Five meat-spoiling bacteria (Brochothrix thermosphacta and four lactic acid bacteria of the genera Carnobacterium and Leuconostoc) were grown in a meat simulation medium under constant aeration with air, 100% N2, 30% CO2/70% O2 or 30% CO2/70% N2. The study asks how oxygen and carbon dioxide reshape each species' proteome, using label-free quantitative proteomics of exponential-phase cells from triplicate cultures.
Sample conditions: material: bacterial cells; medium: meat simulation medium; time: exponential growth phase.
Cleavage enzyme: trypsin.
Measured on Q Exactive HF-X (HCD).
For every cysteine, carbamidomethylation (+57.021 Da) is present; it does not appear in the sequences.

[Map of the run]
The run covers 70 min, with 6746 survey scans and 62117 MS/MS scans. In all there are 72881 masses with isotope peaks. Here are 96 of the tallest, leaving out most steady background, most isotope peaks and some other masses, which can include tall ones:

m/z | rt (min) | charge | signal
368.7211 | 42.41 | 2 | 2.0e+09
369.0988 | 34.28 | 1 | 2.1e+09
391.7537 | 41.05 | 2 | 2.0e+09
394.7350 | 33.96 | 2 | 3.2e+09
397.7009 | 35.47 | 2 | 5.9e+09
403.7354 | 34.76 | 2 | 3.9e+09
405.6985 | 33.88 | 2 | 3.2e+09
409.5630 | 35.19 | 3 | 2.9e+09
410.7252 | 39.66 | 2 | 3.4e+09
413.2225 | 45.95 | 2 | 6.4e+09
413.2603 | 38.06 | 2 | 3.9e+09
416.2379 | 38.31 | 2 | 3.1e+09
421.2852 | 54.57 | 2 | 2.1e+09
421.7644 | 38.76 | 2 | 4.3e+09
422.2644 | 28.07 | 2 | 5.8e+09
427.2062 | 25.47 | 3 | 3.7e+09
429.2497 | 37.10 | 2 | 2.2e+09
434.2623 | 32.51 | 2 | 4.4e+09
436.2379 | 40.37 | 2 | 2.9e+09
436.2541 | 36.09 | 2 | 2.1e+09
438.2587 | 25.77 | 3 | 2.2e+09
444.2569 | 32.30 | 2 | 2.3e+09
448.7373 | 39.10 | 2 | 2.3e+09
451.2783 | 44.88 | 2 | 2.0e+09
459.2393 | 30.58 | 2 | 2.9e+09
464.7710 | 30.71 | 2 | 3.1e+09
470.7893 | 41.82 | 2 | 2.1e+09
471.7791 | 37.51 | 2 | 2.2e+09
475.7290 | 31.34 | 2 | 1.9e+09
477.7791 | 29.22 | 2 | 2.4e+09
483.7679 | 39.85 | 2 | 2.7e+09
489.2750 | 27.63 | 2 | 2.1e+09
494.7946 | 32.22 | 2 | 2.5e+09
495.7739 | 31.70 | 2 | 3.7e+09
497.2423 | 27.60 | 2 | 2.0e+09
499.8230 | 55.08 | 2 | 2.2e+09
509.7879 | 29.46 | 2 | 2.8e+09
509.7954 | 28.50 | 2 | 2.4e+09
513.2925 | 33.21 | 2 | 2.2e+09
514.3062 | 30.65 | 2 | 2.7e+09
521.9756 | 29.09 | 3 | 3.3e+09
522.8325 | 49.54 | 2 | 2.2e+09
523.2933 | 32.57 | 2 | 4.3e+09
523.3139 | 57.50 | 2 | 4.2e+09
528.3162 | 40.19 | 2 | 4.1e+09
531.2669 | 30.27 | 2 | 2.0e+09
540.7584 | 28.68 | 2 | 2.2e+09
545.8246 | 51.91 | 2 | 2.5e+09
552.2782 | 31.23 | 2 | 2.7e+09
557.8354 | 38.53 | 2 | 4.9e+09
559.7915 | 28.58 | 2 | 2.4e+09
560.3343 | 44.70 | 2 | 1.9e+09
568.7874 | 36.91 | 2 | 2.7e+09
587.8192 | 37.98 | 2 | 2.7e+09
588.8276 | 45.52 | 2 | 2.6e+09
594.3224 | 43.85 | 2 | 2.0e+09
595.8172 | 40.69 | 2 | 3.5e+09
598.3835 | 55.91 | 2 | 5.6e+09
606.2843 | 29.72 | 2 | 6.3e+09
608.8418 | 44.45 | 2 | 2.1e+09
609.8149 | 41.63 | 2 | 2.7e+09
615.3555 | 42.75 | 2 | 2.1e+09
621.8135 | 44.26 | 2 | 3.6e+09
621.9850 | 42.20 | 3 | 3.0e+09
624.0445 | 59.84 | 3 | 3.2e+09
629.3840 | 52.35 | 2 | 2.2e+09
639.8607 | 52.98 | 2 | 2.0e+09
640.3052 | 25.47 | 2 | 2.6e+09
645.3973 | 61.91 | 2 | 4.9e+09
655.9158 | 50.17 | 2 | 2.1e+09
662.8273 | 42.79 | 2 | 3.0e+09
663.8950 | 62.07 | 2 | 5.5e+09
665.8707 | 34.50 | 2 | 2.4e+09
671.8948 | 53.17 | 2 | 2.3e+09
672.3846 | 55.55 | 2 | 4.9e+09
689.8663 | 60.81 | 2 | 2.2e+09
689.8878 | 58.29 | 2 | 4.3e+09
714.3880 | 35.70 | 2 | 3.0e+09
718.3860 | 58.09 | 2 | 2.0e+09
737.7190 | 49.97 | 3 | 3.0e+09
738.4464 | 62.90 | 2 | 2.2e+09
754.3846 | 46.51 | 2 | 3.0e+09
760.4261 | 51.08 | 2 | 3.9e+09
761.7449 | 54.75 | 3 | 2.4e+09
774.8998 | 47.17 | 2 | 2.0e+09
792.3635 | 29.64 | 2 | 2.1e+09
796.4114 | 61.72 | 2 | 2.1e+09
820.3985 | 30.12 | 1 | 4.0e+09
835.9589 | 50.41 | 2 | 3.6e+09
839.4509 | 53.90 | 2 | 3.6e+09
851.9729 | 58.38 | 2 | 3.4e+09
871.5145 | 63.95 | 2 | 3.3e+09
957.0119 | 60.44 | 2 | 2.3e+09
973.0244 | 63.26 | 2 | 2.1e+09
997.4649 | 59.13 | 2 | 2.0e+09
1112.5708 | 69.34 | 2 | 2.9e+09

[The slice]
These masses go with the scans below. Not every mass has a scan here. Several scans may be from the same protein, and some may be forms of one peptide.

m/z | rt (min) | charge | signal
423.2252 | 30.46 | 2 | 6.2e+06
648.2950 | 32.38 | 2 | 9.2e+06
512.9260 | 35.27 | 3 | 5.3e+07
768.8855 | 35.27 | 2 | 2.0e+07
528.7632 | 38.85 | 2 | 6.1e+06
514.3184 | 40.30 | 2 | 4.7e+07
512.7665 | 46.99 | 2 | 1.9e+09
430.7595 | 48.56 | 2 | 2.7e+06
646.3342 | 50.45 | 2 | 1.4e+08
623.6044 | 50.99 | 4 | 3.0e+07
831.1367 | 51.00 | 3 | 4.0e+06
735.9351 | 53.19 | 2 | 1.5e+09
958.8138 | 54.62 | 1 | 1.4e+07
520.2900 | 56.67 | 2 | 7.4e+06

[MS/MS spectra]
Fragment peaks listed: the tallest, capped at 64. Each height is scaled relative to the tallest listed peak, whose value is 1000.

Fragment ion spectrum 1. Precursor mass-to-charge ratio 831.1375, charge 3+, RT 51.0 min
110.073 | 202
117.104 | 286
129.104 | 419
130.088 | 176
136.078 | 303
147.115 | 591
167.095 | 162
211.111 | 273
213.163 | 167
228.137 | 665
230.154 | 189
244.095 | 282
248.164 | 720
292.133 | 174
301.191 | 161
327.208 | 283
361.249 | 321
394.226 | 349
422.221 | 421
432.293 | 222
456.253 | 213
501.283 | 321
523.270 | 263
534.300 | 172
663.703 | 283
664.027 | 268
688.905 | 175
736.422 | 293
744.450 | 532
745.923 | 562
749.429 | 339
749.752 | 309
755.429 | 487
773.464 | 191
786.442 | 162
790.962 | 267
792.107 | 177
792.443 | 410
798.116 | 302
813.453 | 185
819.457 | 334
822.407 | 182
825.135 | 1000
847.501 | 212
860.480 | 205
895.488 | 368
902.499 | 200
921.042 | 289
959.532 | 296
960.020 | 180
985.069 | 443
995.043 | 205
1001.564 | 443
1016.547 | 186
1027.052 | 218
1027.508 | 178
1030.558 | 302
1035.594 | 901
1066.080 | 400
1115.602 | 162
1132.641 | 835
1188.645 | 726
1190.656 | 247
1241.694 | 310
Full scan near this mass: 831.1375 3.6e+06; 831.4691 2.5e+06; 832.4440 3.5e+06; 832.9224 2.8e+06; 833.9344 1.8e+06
Annotation:
  147.115 y1
  248.164 y2
  361.249 y3
  432.293 y4
  773.464 y8
  1001.564 y10
  501.283 y10^2+
  1115.602 y11
  790.962 y15^2+
  847.501 y16^2+
  921.042 y17^2+
  985.069 y18^2+
  1035.594 y19^2+
  736.422 y20^3+
  1132.641 y21^2+
  755.429 y21^3+
  798.116 y22^3+
  228.137 b2
  422.221 b4
  523.270 b5
  534.300 b9^2+
  688.905 b12^2+
  745.923 b13^2+
  895.488 b16^2+
  959.532 b17^2+
  995.043 b18^2+
  1030.558 b19^2+
  1066.080 b20^2+
  129.104 y1-18
  130.088 y1-17
  230.154 y2-18
  211.111 b2-17
  394.226 a4
  825.135 parent-18^3+
  213.163 internal IV
  327.208 internal IVN
  110.073 imm(H)
Matches:
  VQGHTQFIRPIVNPMAQAAALTK, almost certain
Source protein: DUF969 domain-containing protein (CKN69_03560, A0A7Z8G699)

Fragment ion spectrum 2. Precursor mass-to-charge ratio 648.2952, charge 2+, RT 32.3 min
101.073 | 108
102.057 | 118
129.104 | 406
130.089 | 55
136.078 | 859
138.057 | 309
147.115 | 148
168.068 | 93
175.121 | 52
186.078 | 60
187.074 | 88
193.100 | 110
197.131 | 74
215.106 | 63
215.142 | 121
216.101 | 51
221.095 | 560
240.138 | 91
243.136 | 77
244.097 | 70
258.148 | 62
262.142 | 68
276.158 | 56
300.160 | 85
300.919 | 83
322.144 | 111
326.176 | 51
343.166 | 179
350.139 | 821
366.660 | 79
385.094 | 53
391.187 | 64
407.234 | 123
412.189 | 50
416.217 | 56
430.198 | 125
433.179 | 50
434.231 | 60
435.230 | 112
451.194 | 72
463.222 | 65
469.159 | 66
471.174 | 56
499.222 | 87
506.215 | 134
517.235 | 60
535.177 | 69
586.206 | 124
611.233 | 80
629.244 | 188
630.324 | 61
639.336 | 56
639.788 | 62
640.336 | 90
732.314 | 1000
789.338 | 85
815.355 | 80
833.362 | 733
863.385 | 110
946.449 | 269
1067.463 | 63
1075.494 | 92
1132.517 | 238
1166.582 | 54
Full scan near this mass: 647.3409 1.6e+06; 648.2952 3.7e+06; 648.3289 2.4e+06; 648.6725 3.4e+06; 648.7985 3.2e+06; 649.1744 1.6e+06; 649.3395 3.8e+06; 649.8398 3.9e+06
Annotation:
  147.115 y1
  262.142 y2
  391.187 y3
  506.215 y4
  732.314 y6
  366.660 y6^2+
  833.362 y7
  946.449 y8
  1075.494 y9
  1132.517 y10
  221.095 b2
  350.139 b3
  463.222 b4
  129.104 y1-18
  130.089 y1-17
  815.355 y7-18
  193.100 a2
  322.144 a3
  435.230 a4
  187.074 internal GE
  197.131 internal IT-18
  215.142 internal IT
  243.136 internal EI
  300.160 internal GEI
  586.206 internal PEDED
  102.057 imm(E)
  136.078 imm(Y)
Matches:
  YGEITPEDEDK, almost certain
Source protein: DUF969 domain-containing protein (CKN69_03560, A0A7Z8G699)

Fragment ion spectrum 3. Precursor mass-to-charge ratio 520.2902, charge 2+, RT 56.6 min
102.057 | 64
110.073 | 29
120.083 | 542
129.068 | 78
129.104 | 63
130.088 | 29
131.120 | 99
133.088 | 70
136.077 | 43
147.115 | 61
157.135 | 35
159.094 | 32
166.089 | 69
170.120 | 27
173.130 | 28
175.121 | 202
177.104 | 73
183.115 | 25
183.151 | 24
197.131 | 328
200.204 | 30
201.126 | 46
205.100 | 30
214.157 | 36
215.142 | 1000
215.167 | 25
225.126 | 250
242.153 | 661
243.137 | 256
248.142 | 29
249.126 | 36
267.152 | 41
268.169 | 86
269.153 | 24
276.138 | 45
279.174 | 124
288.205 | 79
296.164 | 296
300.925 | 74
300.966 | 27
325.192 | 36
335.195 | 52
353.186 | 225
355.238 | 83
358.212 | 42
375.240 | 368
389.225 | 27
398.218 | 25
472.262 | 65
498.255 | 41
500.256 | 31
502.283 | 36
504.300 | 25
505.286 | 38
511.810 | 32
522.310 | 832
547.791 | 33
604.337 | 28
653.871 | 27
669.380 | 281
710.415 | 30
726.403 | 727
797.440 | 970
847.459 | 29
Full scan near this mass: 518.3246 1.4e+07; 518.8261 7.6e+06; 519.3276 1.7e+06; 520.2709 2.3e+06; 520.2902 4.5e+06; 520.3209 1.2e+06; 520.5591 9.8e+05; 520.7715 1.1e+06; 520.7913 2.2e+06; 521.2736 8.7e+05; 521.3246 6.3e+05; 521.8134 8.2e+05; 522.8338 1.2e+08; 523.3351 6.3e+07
Annotation:
  175.121 y1
  288.205 y2
  375.240 y3
  522.310 y4
  669.380 y5
  335.195 y5^2+
  726.403 y6
  797.440 y7
  243.137 b2
  358.212 y3-17
  504.300 y4-18
  505.286 y4-17
  225.126 b2-18
  296.164 b3-18
  353.186 b4-18
  500.256 b5-18
  102.057 a1
  215.142 a2
  129.068 internal AG
  173.130 internal SI-28
  177.104 internal GF-28
  183.115 internal SI-18
  201.126 internal SI
  205.100 internal GF
  242.153 internal LAG
  276.138 internal AGF
  389.225 internal LAGF
  120.083 imm(F)
Matches:
  ELAGFFSIR, almost certain
Source protein: DUF969 domain-containing protein (CKN69_03560, A0A7Z8G699)

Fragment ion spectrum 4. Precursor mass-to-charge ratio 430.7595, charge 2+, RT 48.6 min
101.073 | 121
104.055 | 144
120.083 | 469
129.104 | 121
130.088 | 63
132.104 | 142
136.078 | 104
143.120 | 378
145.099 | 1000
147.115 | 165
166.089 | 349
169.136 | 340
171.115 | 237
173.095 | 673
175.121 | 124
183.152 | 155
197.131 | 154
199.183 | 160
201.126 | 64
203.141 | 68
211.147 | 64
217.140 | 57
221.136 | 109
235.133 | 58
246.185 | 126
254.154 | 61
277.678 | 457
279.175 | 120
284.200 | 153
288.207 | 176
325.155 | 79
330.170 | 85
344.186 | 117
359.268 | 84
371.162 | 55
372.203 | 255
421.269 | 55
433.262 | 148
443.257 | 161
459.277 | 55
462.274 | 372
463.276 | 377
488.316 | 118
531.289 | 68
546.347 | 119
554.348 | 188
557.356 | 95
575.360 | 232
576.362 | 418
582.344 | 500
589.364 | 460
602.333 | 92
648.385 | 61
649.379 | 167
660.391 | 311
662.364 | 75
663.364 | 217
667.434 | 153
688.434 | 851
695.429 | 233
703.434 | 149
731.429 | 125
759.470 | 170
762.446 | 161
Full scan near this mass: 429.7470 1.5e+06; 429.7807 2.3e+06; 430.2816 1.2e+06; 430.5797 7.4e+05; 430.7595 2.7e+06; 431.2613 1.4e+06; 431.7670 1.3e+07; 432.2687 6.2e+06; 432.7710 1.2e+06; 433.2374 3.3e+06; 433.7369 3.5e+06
Annotation:
  147.115 y1
  246.185 y2
  359.268 y3
  488.316 y4
  589.364 y5
  688.434 y6
  759.470 y7
  173.095 b2
  129.104 y1-18
  130.088 y1-17
  254.154 b3-18
  145.099 a2
  330.170 internal VTE
  344.186 internal TEL
  443.257 internal VTEL
Matches:
  TAVTELVK, highly likely
Source protein: Fructose-1,6-bisphosphate aldolase, class II (fba, A0A2R7ZQQ4)

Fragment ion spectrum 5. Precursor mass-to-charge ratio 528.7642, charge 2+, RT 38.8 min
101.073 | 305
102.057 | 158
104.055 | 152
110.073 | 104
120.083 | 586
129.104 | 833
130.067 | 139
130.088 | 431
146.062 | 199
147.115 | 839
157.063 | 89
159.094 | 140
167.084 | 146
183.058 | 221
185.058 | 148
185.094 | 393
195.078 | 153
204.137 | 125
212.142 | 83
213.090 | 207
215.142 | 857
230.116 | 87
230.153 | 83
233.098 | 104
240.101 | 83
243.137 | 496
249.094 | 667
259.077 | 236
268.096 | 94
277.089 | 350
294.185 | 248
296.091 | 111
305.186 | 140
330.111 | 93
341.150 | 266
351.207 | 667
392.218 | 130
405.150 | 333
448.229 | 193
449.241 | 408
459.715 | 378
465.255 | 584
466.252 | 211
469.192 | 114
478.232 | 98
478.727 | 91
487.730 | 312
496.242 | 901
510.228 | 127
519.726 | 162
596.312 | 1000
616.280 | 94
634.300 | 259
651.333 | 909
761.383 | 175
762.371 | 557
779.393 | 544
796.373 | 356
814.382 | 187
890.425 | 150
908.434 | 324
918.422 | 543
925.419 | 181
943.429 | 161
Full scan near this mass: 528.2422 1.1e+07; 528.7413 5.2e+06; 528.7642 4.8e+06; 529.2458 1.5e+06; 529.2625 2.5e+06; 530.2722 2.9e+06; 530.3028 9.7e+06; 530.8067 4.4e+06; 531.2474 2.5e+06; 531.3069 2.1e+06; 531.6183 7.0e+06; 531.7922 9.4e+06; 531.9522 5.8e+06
Annotation:
  147.115 y1
  204.137 y2
  305.186 y3
  392.218 y4
  449.241 y5
  596.312 y6
  814.382 y7
  943.429 y8
  243.137 b2
  129.104 y1-18
  130.088 y1-17
  796.373 y7-18
  925.419 y8-18
  215.142 a2
  102.057 imm(E)
  120.083 imm(F)
  159.094 imm(W)
Matches:
  IEW[Dioxidation]FGSTGK, highly likely
Source protein: Fructose-1,6-bisphosphate aldolase, class II (fba, A0A2R7ZQQ4)

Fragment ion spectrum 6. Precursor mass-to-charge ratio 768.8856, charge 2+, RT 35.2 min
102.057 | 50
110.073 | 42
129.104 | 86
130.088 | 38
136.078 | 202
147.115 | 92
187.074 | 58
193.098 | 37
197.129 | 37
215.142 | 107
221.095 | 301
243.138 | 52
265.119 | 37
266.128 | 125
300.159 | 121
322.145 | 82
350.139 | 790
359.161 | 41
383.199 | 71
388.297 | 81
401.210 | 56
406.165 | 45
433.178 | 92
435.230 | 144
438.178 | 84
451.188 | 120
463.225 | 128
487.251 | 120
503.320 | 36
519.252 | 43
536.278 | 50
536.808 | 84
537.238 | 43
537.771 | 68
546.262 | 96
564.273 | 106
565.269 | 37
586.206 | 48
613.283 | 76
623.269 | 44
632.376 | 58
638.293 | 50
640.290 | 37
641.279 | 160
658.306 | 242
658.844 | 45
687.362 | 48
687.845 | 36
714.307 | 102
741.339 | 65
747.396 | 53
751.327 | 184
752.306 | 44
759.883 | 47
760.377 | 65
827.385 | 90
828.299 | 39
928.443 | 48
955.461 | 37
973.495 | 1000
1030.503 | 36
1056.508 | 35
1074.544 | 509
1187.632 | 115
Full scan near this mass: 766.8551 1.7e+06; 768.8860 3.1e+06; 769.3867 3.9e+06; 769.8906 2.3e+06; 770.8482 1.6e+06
Against scan 2, this peptide measures about 241.18 Da heavier. The peaks in common include that scan's b2, b3, b4 and y1. Shifted by that mass, divided by the ion's charge: that scan's y2 to 503.320 (y4 here), y4 to 747.396 (y6 here), y6 to 973.495 (y8 here), y6^2+ to 487.251 (y8^2+ here), y7 to 1074.544 (y9 here).
Annotation:
  147.115 y1
  388.297 y3
  503.320 y4
  747.396 y6
  973.495 y8
  487.251 y8^2+
  1074.544 y9
  537.771 y9^2+
  1187.632 y10
  658.844 y11^2+
  221.095 b2
  350.139 b3
  463.225 b4
  564.273 b5
  129.104 y1-18
  130.088 y1-17
  546.262 b5-18
  193.098 a2
  322.145 a3
  435.230 a4
  536.278 a5
  759.883 parent-18^2+
  760.377 parent-17^2+
  187.074 internal GE
  197.129 internal IT-18
  215.142 internal IT
  243.138 internal EI
  300.159 internal GEI
  401.210 internal GEIT
  586.206 internal PEDED
  714.307 internal PEDEDK
  102.057 imm(E)
  136.078 imm(Y)
Matches:
  YGEITPEDEDKIK, almost certain
Source protein: DUF969 domain-containing protein (CKN69_03560, A0A7Z8G699)

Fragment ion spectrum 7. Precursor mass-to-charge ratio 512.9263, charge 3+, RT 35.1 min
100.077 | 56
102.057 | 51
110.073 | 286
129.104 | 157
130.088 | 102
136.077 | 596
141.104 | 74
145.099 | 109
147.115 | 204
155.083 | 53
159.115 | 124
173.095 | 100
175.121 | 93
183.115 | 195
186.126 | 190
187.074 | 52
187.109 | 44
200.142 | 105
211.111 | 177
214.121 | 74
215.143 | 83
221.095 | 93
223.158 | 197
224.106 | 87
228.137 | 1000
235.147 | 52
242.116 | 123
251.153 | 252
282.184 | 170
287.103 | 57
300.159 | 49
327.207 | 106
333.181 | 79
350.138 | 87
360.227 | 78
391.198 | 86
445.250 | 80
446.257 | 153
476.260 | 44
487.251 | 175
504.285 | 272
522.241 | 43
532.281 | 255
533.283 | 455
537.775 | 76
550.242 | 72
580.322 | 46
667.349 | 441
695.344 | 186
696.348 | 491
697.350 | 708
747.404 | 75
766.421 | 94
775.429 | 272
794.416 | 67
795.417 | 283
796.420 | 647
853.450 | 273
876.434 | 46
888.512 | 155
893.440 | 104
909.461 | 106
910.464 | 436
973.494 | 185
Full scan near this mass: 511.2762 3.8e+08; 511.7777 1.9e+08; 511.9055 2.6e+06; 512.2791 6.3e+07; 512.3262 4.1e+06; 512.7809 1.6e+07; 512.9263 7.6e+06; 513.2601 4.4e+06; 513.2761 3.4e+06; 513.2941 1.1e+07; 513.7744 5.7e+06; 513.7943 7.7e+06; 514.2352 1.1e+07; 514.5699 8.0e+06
The same neutral mass as scan 6, in a different charge state and at about the same time. The peaks in common include that scan's b2, b3, y1, y8, y8^2+ and y9^2+.
Annotation:
  147.115 y1
  876.434 y7
  973.494 y8
  487.251 y8^2+
  537.775 y9^2+
  221.095 b2
  350.138 b3
  129.104 y1-18
  130.088 y1-17
  102.057 imm(E)
  136.077 imm(Y)
Matches:
  YGEITPEDEDKIK, highly likely
Source protein: DUF969 domain-containing protein (CKN69_03560, A0A7Z8G699)
Likely co-fragmented peptide: ATSVYLTDR, 2+, precursor 513.27. Ions: b2 173.095, y1 175.121, y3 391.198, y4 504.285, y5 667.349, y6 766.421, y7 853.450

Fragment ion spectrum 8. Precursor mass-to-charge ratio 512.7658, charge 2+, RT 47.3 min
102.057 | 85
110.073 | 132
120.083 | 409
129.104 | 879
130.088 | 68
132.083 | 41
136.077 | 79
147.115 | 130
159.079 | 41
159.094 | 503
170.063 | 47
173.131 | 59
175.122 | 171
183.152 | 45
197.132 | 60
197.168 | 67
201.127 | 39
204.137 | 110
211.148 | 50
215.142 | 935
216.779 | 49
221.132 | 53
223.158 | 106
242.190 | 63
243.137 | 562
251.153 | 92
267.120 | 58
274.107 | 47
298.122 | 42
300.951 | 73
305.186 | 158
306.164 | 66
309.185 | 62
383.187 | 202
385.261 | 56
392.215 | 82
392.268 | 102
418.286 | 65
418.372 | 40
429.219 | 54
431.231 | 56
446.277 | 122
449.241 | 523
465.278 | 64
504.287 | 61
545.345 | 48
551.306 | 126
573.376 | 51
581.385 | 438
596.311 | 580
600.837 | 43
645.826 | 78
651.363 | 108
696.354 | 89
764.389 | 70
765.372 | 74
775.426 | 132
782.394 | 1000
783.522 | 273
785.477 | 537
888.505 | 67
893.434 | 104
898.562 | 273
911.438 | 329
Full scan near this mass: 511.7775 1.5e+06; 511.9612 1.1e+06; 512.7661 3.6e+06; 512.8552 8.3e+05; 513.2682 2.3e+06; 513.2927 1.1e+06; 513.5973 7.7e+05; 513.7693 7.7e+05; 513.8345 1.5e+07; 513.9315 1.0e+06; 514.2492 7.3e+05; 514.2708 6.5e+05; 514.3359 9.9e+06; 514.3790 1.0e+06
Compared with scan 5, the neutral mass is about 32.00 Da lighter. Recurring here: scan 5's b2, y1, y2, y3, y5 and y6. Moved by the same mass: that scan's y7 to 782.394, y8 to 911.438.
Annotation:
  147.115 y1
  204.137 y2
  305.186 y3
  449.241 y5
  596.311 y6
  782.394 y7
  911.438 y8
  243.137 b2
  429.219 b3
  129.104 y1-18
  130.088 y1-17
  431.231 y5-18
  764.389 y7-18
  765.372 y7-17
  383.187 y7-17^2+
  893.434 y8-18
  215.142 a2
  159.079 internal TG
  102.057 imm(E)
  120.083 imm(F)
  159.094 imm(W)
Matches:
  IEWFGSTGK, almost certain
Source protein: Fructose-1,6-bisphosphate aldolase, class II (fba, A0A2R7ZQQ4)

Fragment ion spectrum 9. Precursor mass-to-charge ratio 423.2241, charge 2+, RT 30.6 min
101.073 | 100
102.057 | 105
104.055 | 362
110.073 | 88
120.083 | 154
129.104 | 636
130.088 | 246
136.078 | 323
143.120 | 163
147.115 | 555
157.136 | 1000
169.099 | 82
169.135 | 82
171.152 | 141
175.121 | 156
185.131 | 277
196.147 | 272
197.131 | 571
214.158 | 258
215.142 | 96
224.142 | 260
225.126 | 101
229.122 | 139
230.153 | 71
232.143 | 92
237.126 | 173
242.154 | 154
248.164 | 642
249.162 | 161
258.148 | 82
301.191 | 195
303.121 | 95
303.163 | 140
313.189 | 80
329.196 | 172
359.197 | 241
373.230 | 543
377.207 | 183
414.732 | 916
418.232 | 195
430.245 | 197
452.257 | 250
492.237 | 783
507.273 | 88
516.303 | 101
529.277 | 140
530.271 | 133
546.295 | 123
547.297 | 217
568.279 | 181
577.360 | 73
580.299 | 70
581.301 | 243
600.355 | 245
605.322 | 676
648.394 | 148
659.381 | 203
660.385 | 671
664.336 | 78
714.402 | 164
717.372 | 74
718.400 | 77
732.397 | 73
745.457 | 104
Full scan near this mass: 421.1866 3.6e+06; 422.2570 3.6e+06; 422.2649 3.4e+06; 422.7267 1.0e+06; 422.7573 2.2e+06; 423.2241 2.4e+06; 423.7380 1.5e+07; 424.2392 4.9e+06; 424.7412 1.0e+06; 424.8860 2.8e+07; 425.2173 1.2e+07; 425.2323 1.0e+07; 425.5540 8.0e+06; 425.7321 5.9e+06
Annotation:
  175.121 y1
  232.143 y2
  329.196 y3
  430.245 y4
  600.355 y6
  714.402 y7
  104.055 imm(M)
Matches:
  MNGLTPGR, highly likely
Source protein: DUF969 domain-containing protein (CKN69_03560, A0A7Z8G699)

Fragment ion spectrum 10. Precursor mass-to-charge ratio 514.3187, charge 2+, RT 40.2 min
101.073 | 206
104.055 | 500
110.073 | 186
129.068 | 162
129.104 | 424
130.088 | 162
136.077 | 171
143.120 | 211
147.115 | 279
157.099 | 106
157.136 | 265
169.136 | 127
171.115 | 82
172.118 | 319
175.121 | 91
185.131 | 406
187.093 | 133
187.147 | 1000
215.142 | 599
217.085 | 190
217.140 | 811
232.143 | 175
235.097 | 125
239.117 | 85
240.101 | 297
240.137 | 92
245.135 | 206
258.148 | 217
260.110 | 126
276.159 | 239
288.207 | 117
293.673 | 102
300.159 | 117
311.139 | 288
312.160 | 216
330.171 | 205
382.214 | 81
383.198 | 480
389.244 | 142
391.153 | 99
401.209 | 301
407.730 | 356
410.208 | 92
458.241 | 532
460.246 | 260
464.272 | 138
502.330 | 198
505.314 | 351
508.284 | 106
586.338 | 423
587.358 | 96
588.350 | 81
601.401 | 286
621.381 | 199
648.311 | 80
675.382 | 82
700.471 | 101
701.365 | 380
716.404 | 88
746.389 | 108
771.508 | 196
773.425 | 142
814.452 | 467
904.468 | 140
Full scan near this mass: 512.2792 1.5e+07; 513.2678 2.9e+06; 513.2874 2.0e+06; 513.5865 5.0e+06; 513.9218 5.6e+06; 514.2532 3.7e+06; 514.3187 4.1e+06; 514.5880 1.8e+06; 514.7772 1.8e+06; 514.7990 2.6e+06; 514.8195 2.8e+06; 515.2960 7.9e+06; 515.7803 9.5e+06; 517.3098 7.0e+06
Annotation:
  147.115 y1
  276.159 y2
  389.244 y3
  502.330 y4
  601.401 y5
  700.471 y6
  771.508 y7
  129.104 y1-18
  130.088 y1-17
  258.148 y2-18
  239.117 b2-18
  240.101 b2-17
  311.139 b3-17
  410.208 b4-17
  621.381 b6-18
  101.073 a1
  505.314 parent-18^2+
Matches:
  QQAVVLIEK, almost certain
Source protein: DUF969 domain-containing protein (CKN69_03560, A0A7Z8G699)

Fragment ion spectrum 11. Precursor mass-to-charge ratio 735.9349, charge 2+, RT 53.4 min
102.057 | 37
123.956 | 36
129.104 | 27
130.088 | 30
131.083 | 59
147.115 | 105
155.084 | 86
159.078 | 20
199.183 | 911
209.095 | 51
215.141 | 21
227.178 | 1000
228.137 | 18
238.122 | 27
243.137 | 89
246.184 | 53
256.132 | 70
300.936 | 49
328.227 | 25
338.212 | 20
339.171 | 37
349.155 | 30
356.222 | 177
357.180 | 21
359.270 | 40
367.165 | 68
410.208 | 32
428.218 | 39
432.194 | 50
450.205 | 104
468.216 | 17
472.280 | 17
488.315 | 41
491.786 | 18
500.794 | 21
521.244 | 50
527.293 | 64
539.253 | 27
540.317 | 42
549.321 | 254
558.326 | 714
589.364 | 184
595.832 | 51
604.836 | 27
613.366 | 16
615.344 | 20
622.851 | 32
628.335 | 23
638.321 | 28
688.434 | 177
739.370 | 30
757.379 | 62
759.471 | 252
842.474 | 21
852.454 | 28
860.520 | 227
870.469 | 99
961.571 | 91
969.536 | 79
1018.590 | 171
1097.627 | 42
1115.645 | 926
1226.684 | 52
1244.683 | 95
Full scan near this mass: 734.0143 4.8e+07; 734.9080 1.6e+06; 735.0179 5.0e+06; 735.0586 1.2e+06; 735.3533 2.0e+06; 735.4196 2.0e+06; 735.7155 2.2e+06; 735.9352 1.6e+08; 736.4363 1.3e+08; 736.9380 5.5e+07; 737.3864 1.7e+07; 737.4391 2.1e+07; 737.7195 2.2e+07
Relative to scan 4, the neutral mass is about 610.35 Da heavier. Shared peaks include scan 4's y1, y2, y3, y4, y5, y6 and y7.
Annotation:
  147.115 y1
  246.184 y2
  359.270 y3
  488.315 y4
  589.364 y5
  688.434 y6
  759.471 y7
  860.520 y8
  961.571 y9
  1018.590 y10
  1115.645 y11
  558.326 y11^2+
  1244.683 y12
  622.851 y12^2+
  227.178 b2
  356.222 b3
  129.104 y1-18
  130.088 y1-17
  472.280 y9-18^2+
  500.794 y10-18^2+
  1097.627 y11-18
  549.321 y11-18^2+
  1226.684 y12-18
  338.212 b3-18
  199.183 a2
  328.227 a3
  131.083 internal GT-28
  155.084 internal PG
  159.078 internal GT
  215.141 internal LE-28
  238.122 internal PGT-18
  243.137 internal LE
  256.132 internal PGT
  357.180 internal PGTT
  428.218 internal PGTTA
  527.293 internal PGTTAV
  102.057 imm(E)
Matches:
  LLEPGTTAVTELVK, almost certain
Source protein: Fructose-1,6-bisphosphate aldolase, class II (fba, A0A2R7ZQQ4)

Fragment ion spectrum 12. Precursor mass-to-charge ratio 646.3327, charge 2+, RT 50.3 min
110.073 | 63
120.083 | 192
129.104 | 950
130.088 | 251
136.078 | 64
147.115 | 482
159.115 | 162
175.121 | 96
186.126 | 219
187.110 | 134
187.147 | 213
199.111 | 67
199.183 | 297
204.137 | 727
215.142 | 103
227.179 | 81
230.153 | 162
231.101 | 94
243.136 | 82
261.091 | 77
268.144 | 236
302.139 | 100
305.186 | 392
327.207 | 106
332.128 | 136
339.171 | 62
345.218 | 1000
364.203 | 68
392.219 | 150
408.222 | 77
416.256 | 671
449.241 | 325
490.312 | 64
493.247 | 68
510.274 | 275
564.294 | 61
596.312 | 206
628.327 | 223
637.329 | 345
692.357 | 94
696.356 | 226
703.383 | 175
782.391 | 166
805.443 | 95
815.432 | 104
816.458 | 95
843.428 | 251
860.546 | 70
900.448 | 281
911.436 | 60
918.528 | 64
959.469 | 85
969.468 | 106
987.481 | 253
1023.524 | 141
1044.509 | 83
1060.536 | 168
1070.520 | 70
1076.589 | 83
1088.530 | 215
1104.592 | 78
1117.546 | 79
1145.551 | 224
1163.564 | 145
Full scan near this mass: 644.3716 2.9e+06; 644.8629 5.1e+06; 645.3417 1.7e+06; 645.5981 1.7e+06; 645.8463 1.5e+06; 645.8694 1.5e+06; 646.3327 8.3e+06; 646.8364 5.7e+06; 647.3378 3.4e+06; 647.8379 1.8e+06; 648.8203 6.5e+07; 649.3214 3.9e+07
Against scan 8, this peptide measures about 267.13 Da heavier. Shared peaks include scan 8's y1, y2, y3, y5, y6, y7 and y8. Moved by the same mass: scan 8's b2 to 510.274 (b4 here), b3 to 696.356 (b5 here).
Annotation:
  147.115 y1
  204.137 y2
  305.186 y3
  392.219 y4
  449.241 y5
  596.312 y6
  782.391 y7
  911.436 y8
  268.144 b2
  510.274 b4
  696.356 b5
  843.428 b6
  900.448 b7
  987.481 b8
  1088.530 b9
  1145.551 b10
  129.104 y1-18
  130.088 y1-17
  186.126 y2-18
  187.110 y2-17
  364.203 b3-17
  493.247 b4-17
  969.468 b8-18
  1070.520 b9-18
  815.432 a6
  1060.536 a9
  637.329 parent-18^2+
  215.142 internal IE-28
  243.136 internal IE
  120.083 imm(F)
Matches:
  [Gln->pyro-Glu]-QRIEWFGSTGK, almost certain
Source protein: Fructose-1,6-bisphosphate aldolase, class II (fba, A0A2R7ZQQ4)
Likely co-fragmented peptide: SVGELLQNQFR, 2+, precursor 645.85. Ions: y1 175.121, y4 564.294, y5 692.357, y6 805.443, y7 918.528, y9 1104.592

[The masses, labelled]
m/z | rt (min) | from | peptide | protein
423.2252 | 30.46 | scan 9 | MNGLTPGR | DUF969 domain-containing protein (A0A7Z8G699)
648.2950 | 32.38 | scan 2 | YGEITPEDEDK | DUF969 domain-containing protein (A0A7Z8G699)
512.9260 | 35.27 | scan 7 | YGEITPEDEDKIK | DUF969 domain-containing protein (A0A7Z8G699)
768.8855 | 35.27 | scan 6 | YGEITPEDEDKIK | DUF969 domain-containing protein (A0A7Z8G699)
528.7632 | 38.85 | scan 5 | IEW[Dioxidation]FGSTGK | fba
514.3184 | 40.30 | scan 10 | QQAVVLIEK | DUF969 domain-containing protein (A0A7Z8G699)
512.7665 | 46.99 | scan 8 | IEWFGSTGK | fba
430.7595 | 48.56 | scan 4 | TAVTELVK | fba
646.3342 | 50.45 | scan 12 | [Gln->pyro-Glu]-QRIEWFGSTGK | fba
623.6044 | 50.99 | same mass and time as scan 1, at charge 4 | VQGHTQFIRPIVNPMAQAAALTK | DUF969 domain-containing protein (A0A7Z8G699)
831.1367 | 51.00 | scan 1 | VQGHTQFIRPIVNPMAQAAALTK | DUF969 domain-containing protein (A0A7Z8G699)
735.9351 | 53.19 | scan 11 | LLEPGTTAVTELVK | fba
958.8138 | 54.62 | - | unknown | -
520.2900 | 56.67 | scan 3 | ELAGFFSIR | DUF969 domain-containing protein (A0A7Z8G699)

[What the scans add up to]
- Scans 1, 2, 3, 6, 7, 9 and 10: 6 peptides of DUF969 domain-containing protein (CKN69_03560, A0A7Z8G699). These scans cover residues 78-94 and 104-148 of its 236 residues.
- Scans 4, 5, 8, 11 and 12: 4 peptides of Fructose-1,6-bisphosphate aldolase, class II (fba, A0A2R7ZQQ4). These scans cover residues 264-288 of its 289 residues.